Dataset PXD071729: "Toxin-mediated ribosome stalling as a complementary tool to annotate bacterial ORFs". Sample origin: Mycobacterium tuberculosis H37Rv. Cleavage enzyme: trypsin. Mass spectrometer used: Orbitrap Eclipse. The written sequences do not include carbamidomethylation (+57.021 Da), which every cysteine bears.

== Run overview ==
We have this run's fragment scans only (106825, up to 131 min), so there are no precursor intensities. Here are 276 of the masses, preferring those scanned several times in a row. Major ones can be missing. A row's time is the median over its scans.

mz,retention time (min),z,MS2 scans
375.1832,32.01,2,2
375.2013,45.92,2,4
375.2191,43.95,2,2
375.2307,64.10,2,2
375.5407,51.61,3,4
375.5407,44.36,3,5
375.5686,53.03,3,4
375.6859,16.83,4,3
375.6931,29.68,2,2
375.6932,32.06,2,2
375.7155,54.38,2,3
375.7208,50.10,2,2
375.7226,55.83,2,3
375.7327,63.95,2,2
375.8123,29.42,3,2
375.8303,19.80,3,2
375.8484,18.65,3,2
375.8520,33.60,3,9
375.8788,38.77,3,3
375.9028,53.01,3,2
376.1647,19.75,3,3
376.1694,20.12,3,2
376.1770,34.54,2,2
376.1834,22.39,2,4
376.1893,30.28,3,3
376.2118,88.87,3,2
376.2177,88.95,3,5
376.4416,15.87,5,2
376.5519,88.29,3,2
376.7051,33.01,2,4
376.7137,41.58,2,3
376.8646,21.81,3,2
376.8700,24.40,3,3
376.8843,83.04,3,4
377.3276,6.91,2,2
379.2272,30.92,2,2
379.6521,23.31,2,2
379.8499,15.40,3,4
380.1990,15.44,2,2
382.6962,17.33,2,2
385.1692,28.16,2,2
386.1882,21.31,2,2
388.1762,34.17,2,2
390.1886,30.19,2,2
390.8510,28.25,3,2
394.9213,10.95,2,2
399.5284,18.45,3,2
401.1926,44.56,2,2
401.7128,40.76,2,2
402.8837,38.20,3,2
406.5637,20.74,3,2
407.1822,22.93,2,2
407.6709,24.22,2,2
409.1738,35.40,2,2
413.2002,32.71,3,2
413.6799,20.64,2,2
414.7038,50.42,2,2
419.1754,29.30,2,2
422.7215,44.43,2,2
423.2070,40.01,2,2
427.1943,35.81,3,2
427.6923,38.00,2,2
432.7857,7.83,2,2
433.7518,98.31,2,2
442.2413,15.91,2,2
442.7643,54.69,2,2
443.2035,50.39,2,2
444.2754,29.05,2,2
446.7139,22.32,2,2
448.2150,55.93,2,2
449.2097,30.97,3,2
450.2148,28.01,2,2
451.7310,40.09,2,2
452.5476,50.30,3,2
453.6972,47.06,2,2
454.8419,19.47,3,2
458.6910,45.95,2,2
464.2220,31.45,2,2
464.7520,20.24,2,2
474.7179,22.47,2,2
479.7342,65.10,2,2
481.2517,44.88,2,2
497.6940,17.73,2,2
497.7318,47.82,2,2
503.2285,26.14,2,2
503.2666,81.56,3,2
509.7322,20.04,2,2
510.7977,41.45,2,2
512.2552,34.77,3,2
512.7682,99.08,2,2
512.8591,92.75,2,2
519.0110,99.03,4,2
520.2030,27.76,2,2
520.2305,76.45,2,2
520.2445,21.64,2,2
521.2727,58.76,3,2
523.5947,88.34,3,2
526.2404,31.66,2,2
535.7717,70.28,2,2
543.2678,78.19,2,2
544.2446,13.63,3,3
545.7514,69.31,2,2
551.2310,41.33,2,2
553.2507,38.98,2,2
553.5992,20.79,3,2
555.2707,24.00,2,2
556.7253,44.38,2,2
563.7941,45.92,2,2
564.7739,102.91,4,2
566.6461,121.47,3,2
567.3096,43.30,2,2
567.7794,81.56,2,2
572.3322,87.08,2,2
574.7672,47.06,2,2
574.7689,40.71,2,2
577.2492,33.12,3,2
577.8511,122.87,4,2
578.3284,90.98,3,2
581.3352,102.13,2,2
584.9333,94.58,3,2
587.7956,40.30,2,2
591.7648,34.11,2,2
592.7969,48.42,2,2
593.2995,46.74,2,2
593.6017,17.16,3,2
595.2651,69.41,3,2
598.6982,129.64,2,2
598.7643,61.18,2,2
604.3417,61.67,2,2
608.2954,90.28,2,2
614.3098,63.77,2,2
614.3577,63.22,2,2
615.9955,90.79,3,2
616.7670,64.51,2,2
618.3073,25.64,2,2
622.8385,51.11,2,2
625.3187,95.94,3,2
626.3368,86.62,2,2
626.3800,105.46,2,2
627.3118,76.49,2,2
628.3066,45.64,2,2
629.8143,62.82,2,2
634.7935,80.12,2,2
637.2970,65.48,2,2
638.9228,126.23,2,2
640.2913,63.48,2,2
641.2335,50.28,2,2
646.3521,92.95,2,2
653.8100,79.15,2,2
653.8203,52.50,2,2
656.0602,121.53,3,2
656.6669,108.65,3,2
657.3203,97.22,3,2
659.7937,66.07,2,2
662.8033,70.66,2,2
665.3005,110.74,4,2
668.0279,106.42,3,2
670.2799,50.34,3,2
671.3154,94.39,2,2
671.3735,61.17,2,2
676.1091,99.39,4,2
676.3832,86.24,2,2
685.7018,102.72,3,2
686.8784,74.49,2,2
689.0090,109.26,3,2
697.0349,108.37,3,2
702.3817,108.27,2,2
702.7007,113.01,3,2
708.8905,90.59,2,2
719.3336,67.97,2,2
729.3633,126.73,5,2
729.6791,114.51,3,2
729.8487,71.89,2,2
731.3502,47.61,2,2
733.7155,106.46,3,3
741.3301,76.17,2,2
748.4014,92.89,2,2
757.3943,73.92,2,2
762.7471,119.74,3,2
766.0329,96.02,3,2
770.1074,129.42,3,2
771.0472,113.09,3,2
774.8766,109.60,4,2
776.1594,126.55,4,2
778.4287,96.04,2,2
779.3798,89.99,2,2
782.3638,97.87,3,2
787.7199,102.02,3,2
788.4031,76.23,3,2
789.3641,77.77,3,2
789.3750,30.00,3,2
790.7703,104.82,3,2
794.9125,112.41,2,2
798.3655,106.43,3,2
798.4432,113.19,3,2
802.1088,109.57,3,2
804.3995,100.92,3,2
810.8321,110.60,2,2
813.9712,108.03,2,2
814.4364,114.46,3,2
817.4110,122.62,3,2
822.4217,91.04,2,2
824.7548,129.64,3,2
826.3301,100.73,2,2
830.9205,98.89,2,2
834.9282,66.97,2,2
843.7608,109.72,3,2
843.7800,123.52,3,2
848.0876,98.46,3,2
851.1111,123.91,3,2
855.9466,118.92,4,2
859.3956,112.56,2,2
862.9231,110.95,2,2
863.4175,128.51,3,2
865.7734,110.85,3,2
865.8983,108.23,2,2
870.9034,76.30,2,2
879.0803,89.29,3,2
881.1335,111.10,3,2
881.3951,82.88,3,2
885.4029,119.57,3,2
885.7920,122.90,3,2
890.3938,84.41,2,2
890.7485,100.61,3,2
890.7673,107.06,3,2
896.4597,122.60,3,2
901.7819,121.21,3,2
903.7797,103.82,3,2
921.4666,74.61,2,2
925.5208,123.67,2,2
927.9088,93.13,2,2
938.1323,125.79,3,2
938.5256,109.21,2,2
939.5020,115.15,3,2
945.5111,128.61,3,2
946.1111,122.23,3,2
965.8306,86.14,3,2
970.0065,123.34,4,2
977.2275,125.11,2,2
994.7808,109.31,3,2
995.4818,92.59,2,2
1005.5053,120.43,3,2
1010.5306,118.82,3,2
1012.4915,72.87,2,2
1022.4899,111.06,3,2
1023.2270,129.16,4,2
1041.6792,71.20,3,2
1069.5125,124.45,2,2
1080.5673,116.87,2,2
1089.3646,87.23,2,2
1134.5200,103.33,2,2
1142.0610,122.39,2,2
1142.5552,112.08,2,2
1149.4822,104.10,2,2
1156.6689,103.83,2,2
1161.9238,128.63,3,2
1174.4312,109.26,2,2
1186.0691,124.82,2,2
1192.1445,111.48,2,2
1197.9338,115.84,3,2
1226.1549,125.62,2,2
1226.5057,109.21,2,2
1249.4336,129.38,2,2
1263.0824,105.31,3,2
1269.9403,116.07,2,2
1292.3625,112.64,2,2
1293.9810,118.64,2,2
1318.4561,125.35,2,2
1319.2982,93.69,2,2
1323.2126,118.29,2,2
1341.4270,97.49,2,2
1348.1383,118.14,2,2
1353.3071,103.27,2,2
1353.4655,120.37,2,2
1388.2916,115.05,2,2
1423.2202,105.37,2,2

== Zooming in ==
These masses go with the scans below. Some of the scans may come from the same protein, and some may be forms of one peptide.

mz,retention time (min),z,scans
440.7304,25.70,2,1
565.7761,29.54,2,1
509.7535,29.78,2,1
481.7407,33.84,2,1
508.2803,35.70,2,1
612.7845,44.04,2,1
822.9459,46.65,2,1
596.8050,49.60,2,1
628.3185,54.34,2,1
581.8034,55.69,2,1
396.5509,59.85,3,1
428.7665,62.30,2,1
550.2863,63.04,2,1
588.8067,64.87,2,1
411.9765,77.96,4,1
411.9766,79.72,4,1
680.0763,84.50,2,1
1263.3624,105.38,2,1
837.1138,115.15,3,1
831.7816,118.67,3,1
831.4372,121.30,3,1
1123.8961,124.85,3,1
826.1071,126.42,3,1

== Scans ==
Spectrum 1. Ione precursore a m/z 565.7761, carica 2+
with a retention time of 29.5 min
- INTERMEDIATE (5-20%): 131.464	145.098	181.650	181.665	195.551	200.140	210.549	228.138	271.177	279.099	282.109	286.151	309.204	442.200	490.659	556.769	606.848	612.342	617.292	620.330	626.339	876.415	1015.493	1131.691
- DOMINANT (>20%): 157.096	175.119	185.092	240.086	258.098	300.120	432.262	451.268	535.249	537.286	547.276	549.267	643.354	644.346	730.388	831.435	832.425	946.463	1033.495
Annotated peaks:
- a2, 157.096
- y1, 175.119
- b2, 185.092
- b3-H2O, 282.109
- b3, 300.120
- y4, 432.262
- parent-H2O^2+, 556.769
- y6, 643.354
- y7, 730.388
- y8, 831.435
- y9, 946.463
- y10-H2O, 1015.493
- y10, 1033.495
Best match: PSDTSPNGLSR [0.99]

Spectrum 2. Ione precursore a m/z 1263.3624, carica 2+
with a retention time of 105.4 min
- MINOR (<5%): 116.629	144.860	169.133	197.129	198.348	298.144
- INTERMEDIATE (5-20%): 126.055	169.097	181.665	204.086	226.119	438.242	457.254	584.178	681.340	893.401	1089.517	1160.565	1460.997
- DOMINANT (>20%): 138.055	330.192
Annotated peaks: no assignments
Best match: not identified

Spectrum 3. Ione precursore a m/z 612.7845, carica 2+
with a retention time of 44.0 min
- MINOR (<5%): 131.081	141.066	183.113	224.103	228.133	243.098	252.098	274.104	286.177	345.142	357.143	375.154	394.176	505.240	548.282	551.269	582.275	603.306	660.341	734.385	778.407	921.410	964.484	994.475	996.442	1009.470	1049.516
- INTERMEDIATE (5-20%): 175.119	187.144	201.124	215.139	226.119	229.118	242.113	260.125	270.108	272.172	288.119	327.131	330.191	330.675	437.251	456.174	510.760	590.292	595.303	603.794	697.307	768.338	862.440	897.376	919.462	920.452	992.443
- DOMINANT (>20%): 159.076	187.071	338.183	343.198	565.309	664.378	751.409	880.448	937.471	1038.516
Annotated peaks:
- a2, 201.124
- b2, 229.118
- y3, 394.176
- y6, 697.307
- y7, 768.338
- y8, 897.376
- y9, 996.442
Best match: EVVEAMTASCK [0.90]
Looks chimeric with: DATGESVQVYR (2+, m/z 612.80): y1 175.119, b2 187.071, b3 288.119, y2 338.183, b4 345.142, y3 437.251, y4 565.309, y5 664.378, y6 751.409, y7 880.448, y8 937.471, y9 1038.516

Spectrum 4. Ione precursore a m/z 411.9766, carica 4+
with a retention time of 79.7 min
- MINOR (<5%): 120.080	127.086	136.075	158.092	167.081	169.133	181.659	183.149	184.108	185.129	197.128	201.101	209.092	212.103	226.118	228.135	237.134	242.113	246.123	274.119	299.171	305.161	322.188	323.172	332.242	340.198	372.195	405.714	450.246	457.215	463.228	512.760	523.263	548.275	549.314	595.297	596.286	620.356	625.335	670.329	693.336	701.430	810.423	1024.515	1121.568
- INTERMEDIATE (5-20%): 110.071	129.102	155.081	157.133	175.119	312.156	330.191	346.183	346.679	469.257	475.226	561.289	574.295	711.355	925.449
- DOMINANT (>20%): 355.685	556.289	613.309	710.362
Annotated peaks:
- imm H, 110.071
- a2, 157.133
- y1-NH3, 158.092
- y1, 175.119
- b2, 185.129
- internal PVD, 312.156
- internal PNK, 340.198
- y3, 346.183
- y7^2+, 405.714
- y4-H2O, 457.215
- y8^2+, 463.228
- y4, 475.226
- y9^2+, 512.760
- y5-H2O, 556.289
- y10^2+, 561.289
- y5, 574.295
- y11^2+, 625.335
- y6-H2O, 693.336
- y6, 711.355
- y7, 810.423
- y8, 925.449
- y9, 1024.515
- y10, 1121.568
Best match: ALPNKPVDVHVEGNR [0.99]

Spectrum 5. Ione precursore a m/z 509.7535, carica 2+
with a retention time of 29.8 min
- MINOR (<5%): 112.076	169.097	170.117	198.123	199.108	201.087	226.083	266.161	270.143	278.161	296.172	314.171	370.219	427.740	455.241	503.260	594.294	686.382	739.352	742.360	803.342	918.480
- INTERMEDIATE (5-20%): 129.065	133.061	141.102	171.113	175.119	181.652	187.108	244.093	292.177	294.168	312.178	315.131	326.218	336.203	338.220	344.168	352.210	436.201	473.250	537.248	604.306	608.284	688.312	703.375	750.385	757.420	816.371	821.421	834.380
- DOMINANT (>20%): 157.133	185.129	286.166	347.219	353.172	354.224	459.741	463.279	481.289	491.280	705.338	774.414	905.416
Annotated peaks:
- a2, 157.133
- y1, 175.119
- b2, 185.129
- b3, 314.171
- y6-H2O^2+, 344.168
- y6^2+, 353.172
- y3, 436.201
- y4, 537.248
- y5, 608.284
- y6-NH3, 688.312
- y6, 705.338
- y7-H2O, 816.371
- y7, 834.380
- y8, 905.416
Best match: IAEPATCTR [0.99]
Looks chimeric with: TPAGVM(ox)VSNK (2+, m/z 510.26): b2 199.108, b3 270.143, y5 594.294, y7 750.385, y8 821.421, y9 918.480

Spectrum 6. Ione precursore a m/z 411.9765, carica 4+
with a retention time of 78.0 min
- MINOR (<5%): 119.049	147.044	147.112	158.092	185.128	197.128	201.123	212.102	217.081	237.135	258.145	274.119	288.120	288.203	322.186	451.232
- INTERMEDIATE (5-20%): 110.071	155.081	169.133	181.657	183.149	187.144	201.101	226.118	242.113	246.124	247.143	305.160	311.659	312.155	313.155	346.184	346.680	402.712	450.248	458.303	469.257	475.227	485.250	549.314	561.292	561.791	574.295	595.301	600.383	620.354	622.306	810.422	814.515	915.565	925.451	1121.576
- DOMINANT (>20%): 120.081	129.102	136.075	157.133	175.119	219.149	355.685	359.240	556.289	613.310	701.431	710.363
The same precursor as scan 4, but 2 min earlier. The peaks in common include that scan's y1, y3, y4, y5, y7, y8, y10 and y10^2+.
Annotated peaks:
- imm H, 110.071
- a2, 157.133
- y1-NH3, 158.092
- y1, 175.119
- b2, 185.128
- y3, 346.184
- y4, 475.227
- y5-H2O, 556.289
- y10^2+, 561.292
- y10^2+ M+1, 561.791
- y5, 574.295
- y7, 810.422
- y8, 925.451
- y10, 1121.576
Best match: ALPNKPVDVHVEGNR [0.99]

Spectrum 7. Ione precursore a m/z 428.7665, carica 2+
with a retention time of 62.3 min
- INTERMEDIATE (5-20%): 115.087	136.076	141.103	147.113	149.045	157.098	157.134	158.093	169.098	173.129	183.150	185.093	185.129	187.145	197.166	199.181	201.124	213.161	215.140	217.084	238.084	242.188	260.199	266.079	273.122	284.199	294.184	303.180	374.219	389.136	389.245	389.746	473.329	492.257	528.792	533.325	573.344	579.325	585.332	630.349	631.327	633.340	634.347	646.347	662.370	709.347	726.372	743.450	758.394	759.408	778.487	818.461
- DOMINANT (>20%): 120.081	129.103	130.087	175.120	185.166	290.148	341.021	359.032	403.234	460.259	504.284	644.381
Annotated peaks:
- y1-NH3, 158.093
- y1, 175.120
- a2, 185.166
- b2, 213.161
- y2-NH3, 273.122
- b3, 284.199
- y2, 290.148
- y4, 460.259
- y5, 573.344
- y6, 644.381
- y7, 743.450
Best match: LVALVADR [0.99]

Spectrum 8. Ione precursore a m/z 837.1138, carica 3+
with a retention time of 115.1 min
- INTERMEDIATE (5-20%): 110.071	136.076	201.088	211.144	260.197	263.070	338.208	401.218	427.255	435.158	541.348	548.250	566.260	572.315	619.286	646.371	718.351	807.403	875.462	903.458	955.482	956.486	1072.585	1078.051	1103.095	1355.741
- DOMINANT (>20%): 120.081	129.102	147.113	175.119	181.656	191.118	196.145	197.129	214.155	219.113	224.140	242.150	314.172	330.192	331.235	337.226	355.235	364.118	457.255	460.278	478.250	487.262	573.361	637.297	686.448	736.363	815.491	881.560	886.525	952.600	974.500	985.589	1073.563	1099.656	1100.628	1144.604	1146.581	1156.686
Annotated peaks:
- imm H, 110.071
- y1-H2O, 129.102
- y1, 147.113
- internal AE, 201.088
- internal LP, 211.144
- a2, 214.155
- b2-H2O, 224.140
- b2, 242.150
- y2, 260.197
- internal M(ox)D, 263.070
- internal AEL, 314.172
- y3, 331.235
- b3-H2O, 337.226
- b3-NH3, 338.208
- b3, 355.235
- internal TM(ox)D, 364.118
- b7-H2O^2+, 401.218
- internal AELI, 427.255
- internal ATM(ox)D, 435.158
- y4, 460.278
- b9-H2O^2+, 487.262
- internal PTEHT, 566.260
- b11-H2O^2+, 572.315
- y5, 573.361
- internal PTEHTA, 637.297
- y6, 686.448
- y7, 815.491
- y8, 886.525
- b8-NH3, 903.458
- b9-NH3, 974.500
- y9, 985.589
- b10-H2O, 1072.585
- b10-NH3, 1073.563
- y20^2+, 1078.051
- y10, 1100.628
- b11-NH3, 1144.604
- y13-CH4SO, 1355.741
Best match: QLLPTEHTAVATM(ox)DVAELIEAIK [0.99]

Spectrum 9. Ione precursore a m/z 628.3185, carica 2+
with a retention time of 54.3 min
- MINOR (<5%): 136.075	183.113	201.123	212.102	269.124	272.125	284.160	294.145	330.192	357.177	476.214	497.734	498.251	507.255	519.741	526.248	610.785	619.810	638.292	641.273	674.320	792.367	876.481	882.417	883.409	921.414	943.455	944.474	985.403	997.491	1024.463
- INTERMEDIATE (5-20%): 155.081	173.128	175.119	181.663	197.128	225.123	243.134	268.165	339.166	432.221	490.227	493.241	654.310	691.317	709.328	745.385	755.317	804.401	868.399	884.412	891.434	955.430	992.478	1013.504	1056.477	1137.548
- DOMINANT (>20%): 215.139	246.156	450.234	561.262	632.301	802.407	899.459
Annotated peaks:
- internal PG, 155.081
- y1, 175.119
- internal NP, 212.102
- a2, 215.139
- b2-H2O, 225.123
- b2, 243.134
- y2, 246.156
- internal PGL, 268.165
- internal NPG, 269.124
- internal AEA, 272.125
- b3-H2O, 339.166
- b3, 357.177
- y4, 432.221
- y9^2+, 450.234
- b5-H2O, 493.241
- y10-H2O^2+, 498.251
- y10^2+, 507.255
- y5, 561.262
- parent-NH3^2+, 619.810
- y6, 632.301
- y7, 745.385
- y8, 802.407
- y9, 899.459
- b10-H2O, 992.478
- y10, 1013.504
Best match: ELNPGLAEADAR [0.99]

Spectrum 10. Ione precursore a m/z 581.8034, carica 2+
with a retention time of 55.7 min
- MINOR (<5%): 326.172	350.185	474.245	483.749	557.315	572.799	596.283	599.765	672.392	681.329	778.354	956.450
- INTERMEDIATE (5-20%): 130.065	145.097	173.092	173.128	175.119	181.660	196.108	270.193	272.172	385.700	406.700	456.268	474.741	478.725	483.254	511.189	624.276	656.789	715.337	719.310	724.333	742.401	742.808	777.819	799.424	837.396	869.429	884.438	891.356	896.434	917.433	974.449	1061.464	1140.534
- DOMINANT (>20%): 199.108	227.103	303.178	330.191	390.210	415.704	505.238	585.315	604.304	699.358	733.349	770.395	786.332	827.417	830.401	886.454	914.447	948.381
Annotated peaks:
- y1, 175.119
- y3, 390.210
- y4, 505.238
- parent-H2O^2+, 572.799
- y5, 604.304
- y6-H2O, 742.401
Best match: VATMRVDTNR [0.40]; alternatively something unlisted [0.60]
Looks chimeric with: ATSGDNHLGGDDWDQR (3+, m/z 581.92): b2 173.092, y2 303.178, y5 719.310, y7 891.356, y8 948.381, y9 1061.464

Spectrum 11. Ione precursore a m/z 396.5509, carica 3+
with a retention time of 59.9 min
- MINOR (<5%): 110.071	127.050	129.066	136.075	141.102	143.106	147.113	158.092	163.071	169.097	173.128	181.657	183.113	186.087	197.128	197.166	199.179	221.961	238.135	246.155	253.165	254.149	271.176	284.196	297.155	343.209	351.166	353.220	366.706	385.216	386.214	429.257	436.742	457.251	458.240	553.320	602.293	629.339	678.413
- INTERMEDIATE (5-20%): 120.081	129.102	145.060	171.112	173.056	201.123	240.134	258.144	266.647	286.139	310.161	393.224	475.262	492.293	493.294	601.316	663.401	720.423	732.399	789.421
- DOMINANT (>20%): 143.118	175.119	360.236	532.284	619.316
Annotated peaks:
- internal GL-CO, 143.118
- a2, 145.060
- y1-NH3, 158.092
- internal GL, 171.112
- b2, 173.056
- internal IS-CO, 173.128
- y1, 175.119
- internal IS-H2O, 183.113
- internal IS, 201.123
- y4^2+, 238.135
- a3, 258.144
- y5^2+, 266.647
- internal GLL, 284.196
- b3, 286.139
- y6^2+, 310.161
- y3-NH3, 343.209
- y3, 360.236
- y7^2+, 366.706
- y4-H2O, 457.251
- y4-NH3, 458.240
- y4, 475.262
- y5, 532.284
- y6-NH3, 602.293
- y6, 619.316
- y7, 732.399
- y8, 789.421
Best match: DGLLGISGN(deam)GKR [0.99]

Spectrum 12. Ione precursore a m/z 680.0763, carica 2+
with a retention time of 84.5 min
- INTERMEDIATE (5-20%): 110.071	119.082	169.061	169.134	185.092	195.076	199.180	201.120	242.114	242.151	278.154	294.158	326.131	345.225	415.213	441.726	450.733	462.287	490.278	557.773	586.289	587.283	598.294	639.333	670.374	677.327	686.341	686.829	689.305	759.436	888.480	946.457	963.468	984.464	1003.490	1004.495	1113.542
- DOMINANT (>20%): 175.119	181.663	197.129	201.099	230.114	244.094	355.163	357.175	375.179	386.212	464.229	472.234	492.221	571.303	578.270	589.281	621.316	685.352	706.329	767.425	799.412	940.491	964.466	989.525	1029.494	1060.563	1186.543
Annotated peaks: no assignments
Best match: no confident match
Part of the spectrum fits: PEQHPPITETTTGAASNGCPVVGHMK (4+, m/z 679.83): y2 278.154, b3 355.163, y3 415.213, y4 472.234, b4 492.221, y5 571.303, y6 670.374, y7 767.425, b7 799.412, b9 1029.494

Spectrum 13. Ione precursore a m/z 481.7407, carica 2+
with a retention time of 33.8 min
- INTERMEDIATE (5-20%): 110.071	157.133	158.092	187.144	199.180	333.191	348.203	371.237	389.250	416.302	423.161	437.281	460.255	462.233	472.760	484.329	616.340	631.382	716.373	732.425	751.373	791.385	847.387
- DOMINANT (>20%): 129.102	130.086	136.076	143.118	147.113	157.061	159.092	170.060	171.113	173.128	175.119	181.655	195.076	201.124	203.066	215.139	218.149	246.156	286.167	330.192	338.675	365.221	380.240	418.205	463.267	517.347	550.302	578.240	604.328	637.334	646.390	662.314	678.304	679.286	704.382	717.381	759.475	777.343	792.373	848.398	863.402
Annotated peaks:
- a2, 143.118
- y1-NH3, 158.092
- b2, 171.113
- y1, 175.119
- y2, 246.156
- y4, 418.205
- y5, 578.240
- y6, 679.286
- y7, 792.373
- y8, 863.402
Best match: VALTCGN(deam)AR [0.98]

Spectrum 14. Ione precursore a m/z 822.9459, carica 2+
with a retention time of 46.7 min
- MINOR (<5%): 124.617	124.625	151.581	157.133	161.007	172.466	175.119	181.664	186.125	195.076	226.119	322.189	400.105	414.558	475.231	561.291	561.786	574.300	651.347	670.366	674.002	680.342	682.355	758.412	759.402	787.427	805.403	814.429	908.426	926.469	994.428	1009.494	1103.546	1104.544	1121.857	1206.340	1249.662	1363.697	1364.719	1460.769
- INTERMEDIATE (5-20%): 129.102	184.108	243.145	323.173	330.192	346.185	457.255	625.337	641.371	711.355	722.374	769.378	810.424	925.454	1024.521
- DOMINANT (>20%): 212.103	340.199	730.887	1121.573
Same neutral mass as scan 4, in a different charge state, but 33 min earlier. Shared peaks include that scan's y5, y6, y7, y8, y9, y10, y10^2+ and y11^2+.
Annotated peaks:
- a2, 157.133
- y1, 175.119
- internal PN-CO, 184.108
- internal PN, 212.103
- internal NK, 243.145
- internal PNK, 340.199
- y3, 346.185
- y4, 475.231
- y10^2+, 561.291
- y5, 574.300
- y11^2+, 625.337
- internal PNKPVD, 651.347
- y12^2+, 682.355
- y6, 711.355
- y13-NH3^2+, 722.374
- y13^2+, 730.887
- y14^2+, 787.427
- y7, 810.424
- parent-NH3^2+, 814.429
- y8-NH3, 908.426
- y8, 925.454
- y9, 1024.521
- y10-NH3, 1104.544
- y10, 1121.573
- y11, 1249.662
- y13, 1460.769
Best match: ALPNKPVDVHVEGNR [0.99]

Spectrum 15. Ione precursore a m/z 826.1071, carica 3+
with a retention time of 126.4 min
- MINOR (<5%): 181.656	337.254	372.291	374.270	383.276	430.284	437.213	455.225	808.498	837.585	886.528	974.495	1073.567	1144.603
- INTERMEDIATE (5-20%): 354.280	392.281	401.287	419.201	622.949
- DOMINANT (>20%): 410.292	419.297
Annotated peaks:
- y8, 886.528
- b9, 974.495
- b10, 1073.567
- b11, 1144.603
Best match: (pyro)-QLLPTEHTAVATMDVAELIEAIK [0.60]; alternatively something unlisted [0.40]

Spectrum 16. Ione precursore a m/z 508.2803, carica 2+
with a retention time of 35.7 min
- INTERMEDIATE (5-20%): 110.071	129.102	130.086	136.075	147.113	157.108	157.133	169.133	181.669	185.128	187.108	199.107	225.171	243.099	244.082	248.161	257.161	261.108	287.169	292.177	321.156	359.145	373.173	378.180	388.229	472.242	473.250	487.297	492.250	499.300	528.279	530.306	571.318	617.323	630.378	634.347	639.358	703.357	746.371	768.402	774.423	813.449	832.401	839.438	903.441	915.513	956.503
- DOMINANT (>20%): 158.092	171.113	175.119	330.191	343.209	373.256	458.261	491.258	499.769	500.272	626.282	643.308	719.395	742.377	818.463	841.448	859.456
Annotated peaks:
- y1-H2O, 157.108
- y1-NH3, 158.092
- y1, 175.119
- y2-NH3, 257.161
- y3, 373.256
- parent-NH3^2+, 499.769
- parent-NH3^2+ M+1, 500.272
- b4, 528.279
- y5, 617.323
- b5-NH3, 626.282
- b5, 643.308
- b6, 742.377
- y6, 746.371
- a7, 813.449
- b7, 841.448
- y7, 859.456
Best match: RIEEDVVR [0.99]
Looks chimeric with: IAEGM(ox)GVPAR (2+, m/z 508.76): b2 185.128, y3 343.209, y5 499.300, y7 703.357, y8 832.401, y9 903.441

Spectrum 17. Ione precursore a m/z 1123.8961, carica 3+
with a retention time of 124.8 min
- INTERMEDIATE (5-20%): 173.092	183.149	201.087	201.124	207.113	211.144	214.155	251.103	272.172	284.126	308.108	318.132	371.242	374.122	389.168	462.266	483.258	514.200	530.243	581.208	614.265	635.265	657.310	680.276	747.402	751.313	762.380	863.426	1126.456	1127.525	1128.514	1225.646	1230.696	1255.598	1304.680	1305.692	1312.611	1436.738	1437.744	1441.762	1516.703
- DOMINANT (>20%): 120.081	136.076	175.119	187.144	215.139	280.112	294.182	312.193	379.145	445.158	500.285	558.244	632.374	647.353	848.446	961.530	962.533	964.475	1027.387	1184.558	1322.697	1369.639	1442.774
Annotated peaks:
- imm F, 120.081
- imm Y, 136.076
- a2, 173.092
- y1, 175.119
- b2, 201.087
- internal GEP, 284.126
- internal PLT-H2O, 294.182
- internal PLT, 312.193
- internal EED, 374.122
- b4, 445.158
- y4, 462.266
- a5, 530.243
- b5, 558.244
- y6, 632.374
- b6, 657.310
- y7, 747.402
- y8, 848.446
- y9, 961.530
- y9 M+1, 962.533
- y11, 1225.646
- y12-H2O, 1304.680
- y12-H2O M+1, 1305.692
- y12, 1322.697
- y13, 1436.738
- y13 M+1, 1437.744
Best match: AEEDLVVDYAGEPLTIAFNPTYLTDGLSSLR [0.90]
Looks chimeric with: CFASDVAM(ox)EVTTDAVQLFGGAGYTTDFPVER (3+, m/z 1124.18): b2 308.108, b3 379.145, y4 500.285, y5 647.353, b6 680.276, b7 751.313, y6 762.380, y7 863.426, y8 964.475, b9 1027.387, b10 1126.456, y10 1184.558, y11 1255.598, y12 1312.611, y13 1369.639, y14 1516.703

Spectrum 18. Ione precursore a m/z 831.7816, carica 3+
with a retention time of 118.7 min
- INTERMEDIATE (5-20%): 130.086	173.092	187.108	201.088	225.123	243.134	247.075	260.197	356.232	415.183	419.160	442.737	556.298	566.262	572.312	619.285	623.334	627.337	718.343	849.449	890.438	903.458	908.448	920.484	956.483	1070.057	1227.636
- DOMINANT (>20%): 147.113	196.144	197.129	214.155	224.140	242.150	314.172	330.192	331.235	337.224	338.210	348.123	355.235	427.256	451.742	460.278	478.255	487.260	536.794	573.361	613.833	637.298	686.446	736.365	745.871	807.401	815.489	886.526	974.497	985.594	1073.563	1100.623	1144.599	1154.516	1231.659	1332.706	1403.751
Relative to scan 8, this peptide measures about 16.00 Da lighter. Shared peaks include that scan's y3, y4, y5, y6, y7, y8, y9 and y10. Moved by the same mass, divided by the ion's charge: that scan's y20^2+ to 1070.057.
Annotated peaks:
- y1-NH3, 130.086
- y1, 147.113
- internal TA, 173.092
- internal AE, 201.088
- a2, 214.155
- b2-H2O, 224.140
- b2-NH3, 225.123
- b2, 242.150
- internal EL, 243.134
- internal MD, 247.075
- y2, 260.197
- internal AEL, 314.172
- y3, 331.235
- b3-H2O, 337.224
- b3-NH3, 338.210
- internal TMD, 348.123
- b3, 355.235
- internal DVAE, 415.183
- internal ATMD, 419.160
- internal AELI, 427.256
- b8-H2O^2+, 451.742
- y4, 460.278
- b9-H2O^2+, 487.260
- b10-H2O^2+, 536.794
- internal PTEHT, 566.262
- b11-H2O^2+, 572.312
- y5, 573.361
- b12-NH3^2+, 623.334
- internal PTEHTA, 637.298
- y6, 686.446
- b14-H2O^2+, 745.871
- y7, 815.489
- y8, 886.526
- b8-NH3, 903.458
- b8, 920.484
- b9-NH3, 974.497
- y9, 985.594
- y20^2+, 1070.057
- b10-NH3, 1073.563
- y10, 1100.623
- b11-NH3, 1144.599
- y11, 1231.659
- y12, 1332.706
- y13, 1403.751
Best match: QLLPTEHTAVATMDVAELIEAIK [0.99]

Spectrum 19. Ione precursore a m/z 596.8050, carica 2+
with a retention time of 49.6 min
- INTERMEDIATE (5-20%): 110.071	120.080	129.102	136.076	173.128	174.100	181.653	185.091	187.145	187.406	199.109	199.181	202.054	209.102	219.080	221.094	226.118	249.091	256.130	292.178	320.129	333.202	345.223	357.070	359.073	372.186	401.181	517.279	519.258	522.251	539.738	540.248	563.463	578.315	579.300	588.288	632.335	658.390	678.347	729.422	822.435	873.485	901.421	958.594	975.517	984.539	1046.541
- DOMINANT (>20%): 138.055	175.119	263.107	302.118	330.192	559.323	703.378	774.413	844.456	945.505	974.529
Annotated peaks:
- y1, 175.119
- b2, 219.080
- b3-CH4SO, 256.130
- b3-H2O, 302.118
- b3, 320.129
- b4-H2O, 401.181
- y5, 519.258
- parent-NH3^2+, 588.288
- y6, 632.335
- y7, 703.378
- y8, 774.413
- y9, 873.485
- y10, 974.529
Best match: AM(ox)TVAALSAADR [0.99]

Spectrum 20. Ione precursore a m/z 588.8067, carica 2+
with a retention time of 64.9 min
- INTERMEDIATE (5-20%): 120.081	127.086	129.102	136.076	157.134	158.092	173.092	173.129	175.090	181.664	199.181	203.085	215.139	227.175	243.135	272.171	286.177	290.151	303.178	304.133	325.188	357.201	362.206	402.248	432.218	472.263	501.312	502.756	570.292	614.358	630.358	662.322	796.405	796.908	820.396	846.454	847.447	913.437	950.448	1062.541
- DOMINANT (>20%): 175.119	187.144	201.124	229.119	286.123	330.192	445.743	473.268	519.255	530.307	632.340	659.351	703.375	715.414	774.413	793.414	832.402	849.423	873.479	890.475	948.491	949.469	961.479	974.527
Compared with scan 19, the neutral mass is about 16.00 Da lighter. The peaks in common include scan 19's y1, y5, y6, y7, y8, y9 and y10. Moved by the same mass: scan 19's b2 to 203.085, b3 to 304.133.
Annotated peaks:
- y1-NH3, 158.092
- a2, 175.090
- y1, 175.119
- b2, 203.085
- b3-H2O, 286.123
- b3, 304.133
- y4, 432.218
- y5, 519.255
- y6, 632.340
- y7, 703.375
- y8, 774.413
- y9, 873.479
- y10, 974.527
Best match: AMTVAALSAADR [0.99]

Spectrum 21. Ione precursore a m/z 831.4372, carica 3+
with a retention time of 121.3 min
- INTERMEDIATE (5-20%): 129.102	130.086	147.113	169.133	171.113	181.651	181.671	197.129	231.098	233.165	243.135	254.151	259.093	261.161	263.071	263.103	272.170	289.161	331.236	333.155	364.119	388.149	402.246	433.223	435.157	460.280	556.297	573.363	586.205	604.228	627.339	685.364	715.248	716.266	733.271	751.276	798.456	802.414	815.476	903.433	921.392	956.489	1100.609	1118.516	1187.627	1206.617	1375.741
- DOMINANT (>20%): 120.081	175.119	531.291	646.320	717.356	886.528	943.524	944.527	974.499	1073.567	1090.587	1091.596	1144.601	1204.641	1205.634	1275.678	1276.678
Relative to scan 8, this peptide measures about 17.03 Da lighter. Recurring here: scan 8's y1, y3, y4, y5, y8 and y10.
Annotated peaks:
- y1-H2O, 129.102
- y1-NH3, 130.086
- y1, 147.113
- a2, 197.129
- y3, 331.236
- internal TM(ox)D, 364.119
- internal ATM(ox)D, 435.157
- y4, 460.280
- y5, 573.363
- y7-NH3, 798.456
- b7, 802.414
- y8, 886.528
- b9-H2O, 956.489
- b9, 974.499
- b10, 1073.567
- y10, 1100.609
- b11, 1144.601
Best match: (pyro)-QLLPTEHTAVATM(ox)DVAELIEAIK [0.99]
Looks chimeric with: EEFDTELGPVVANFLLADEINR (3+, m/z 831.08): y1 175.119, b2 259.093, y2 289.161, y3 402.246, y4 531.291, y5 646.320, y6 717.356, b6 751.276, b8 921.392, y8 943.524, y9 1090.587, y10 1204.641, y11 1275.678

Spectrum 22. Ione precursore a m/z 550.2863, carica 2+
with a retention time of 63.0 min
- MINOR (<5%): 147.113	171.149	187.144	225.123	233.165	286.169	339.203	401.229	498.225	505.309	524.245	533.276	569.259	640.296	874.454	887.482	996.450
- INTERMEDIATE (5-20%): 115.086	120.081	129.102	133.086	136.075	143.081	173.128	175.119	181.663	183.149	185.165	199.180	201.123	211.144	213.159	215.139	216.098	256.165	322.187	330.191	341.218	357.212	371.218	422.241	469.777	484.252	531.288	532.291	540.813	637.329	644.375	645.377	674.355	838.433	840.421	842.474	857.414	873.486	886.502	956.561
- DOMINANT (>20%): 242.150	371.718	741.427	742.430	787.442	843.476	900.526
Annotated peaks:
- b2-NH3, 225.123
- b2, 242.150
- b3, 341.218
- b8, 838.433
- y9-H2O, 840.421
Best match: LQVPSPSEAAT [0.90]
Looks chimeric with: AALTPLVQER (2+, m/z 549.32): b2 143.081, y1 175.119, b3 256.165, b4 357.212, y4 531.288, y5 644.375, y6 741.427, y7 842.474

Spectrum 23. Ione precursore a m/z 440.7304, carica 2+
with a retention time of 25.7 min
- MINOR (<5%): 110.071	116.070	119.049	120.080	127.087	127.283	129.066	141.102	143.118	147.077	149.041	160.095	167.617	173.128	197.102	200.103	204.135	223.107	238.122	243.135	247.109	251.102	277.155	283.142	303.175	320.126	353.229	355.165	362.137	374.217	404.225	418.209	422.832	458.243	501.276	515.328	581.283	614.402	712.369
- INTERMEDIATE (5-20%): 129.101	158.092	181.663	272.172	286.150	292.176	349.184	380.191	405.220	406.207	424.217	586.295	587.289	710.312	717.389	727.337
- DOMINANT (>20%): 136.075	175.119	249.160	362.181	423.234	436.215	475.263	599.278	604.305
Annotated peaks:
- imm Y, 136.075
- y1-NH3, 158.092
- y1, 175.119
- internal AQ, 200.103
- internal IE, 243.135
- a2, 249.160
- b2, 277.155
- y2-NH3, 286.150
- y2, 303.175
- y3, 374.217
- y4, 475.263
- y5-H2O, 586.295
- y5, 604.305
- y6, 717.389
Best match: YIETAQR [0.99]

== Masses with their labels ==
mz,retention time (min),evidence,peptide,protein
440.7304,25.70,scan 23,YIETAQR,mez
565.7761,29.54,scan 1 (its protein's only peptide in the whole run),PSDTSPNGLSR,Probable transcriptional regulatory protein (Possibly TetR-family) (O53641) (rests on one peptide)
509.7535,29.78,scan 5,IAEPATCTR,eccE3
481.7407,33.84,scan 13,VALTCGN(deam)AR,dnaN
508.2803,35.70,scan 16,RIEEDVVR,aroK
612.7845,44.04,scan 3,EVVEAMTASCK,mez
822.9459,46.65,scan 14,ALPNKPVDVHVEGNR,dnaN
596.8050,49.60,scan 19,AM(ox)TVAALSAADR,Probable transcriptional regulatory protein (Probably TetR-family) (O06169)
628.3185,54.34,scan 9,ELNPGLAEADAR,Probable transcriptional regulatory protein (Probably TetR-family) (O06169)
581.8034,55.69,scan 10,VATMRVDTNR (only a guess),"aroK, if the peptide is right"
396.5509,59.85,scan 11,DGLLGISGN(deam)GKR,dnaN
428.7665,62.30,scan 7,LVALVADR,dnaN
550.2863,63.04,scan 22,LQVPSPSEAAT,aroK
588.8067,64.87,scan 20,AMTVAALSAADR,Probable transcriptional regulatory protein (Probably TetR-family) (O06169)
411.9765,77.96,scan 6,ALPNKPVDVHVEGNR,dnaN
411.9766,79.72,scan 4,ALPNKPVDVHVEGNR,dnaN
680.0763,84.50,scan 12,no label,-
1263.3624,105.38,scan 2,no label,-
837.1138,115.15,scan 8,QLLPTEHTAVATM(ox)DVAELIEAIK,dnaN
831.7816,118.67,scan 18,QLLPTEHTAVATMDVAELIEAIK,dnaN
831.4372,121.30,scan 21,(pyro)-QLLPTEHTAVATM(ox)DVAELIEAIK,dnaN
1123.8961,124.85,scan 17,AEEDLVVDYAGEPLTIAFNPTYLTDGLSSLR,dnaN
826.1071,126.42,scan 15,(pyro)-QLLPTEHTAVATMDVAELIEAIK (uncertain),"dnaN, if the peptide is right"

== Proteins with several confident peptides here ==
- Scans 3 and 23: 2 peptides of Putative malate oxidoreductase [NAD] (mez, P9WK25). These scans cover residues 224-230 and 391-401 of its 548 residues.
- Scans 4, 6, 7, 8, 11, 13, 14, 17, 18 and 21: 6 peptides of Beta sliding clamp (dnaN, P9WNU1). These scans cover residues 92-115, 237-248, 263-293 and 318-348 of its 402 residues. Scan 15 may belong here too.
- Scans 9, 19 and 20: 2 peptides of Probable transcriptional regulatory protein (Probably TetR-family) (Rv2506, O06169). These scans cover residues 155-166 and 202-213 of its 215 residues.
- Scans 16 and 22: 2 peptides of Shikimate kinase (aroK, P9WPY3). These scans cover residues 59-66 and 166-176 of its 176 residues. Scan 10 may belong here too.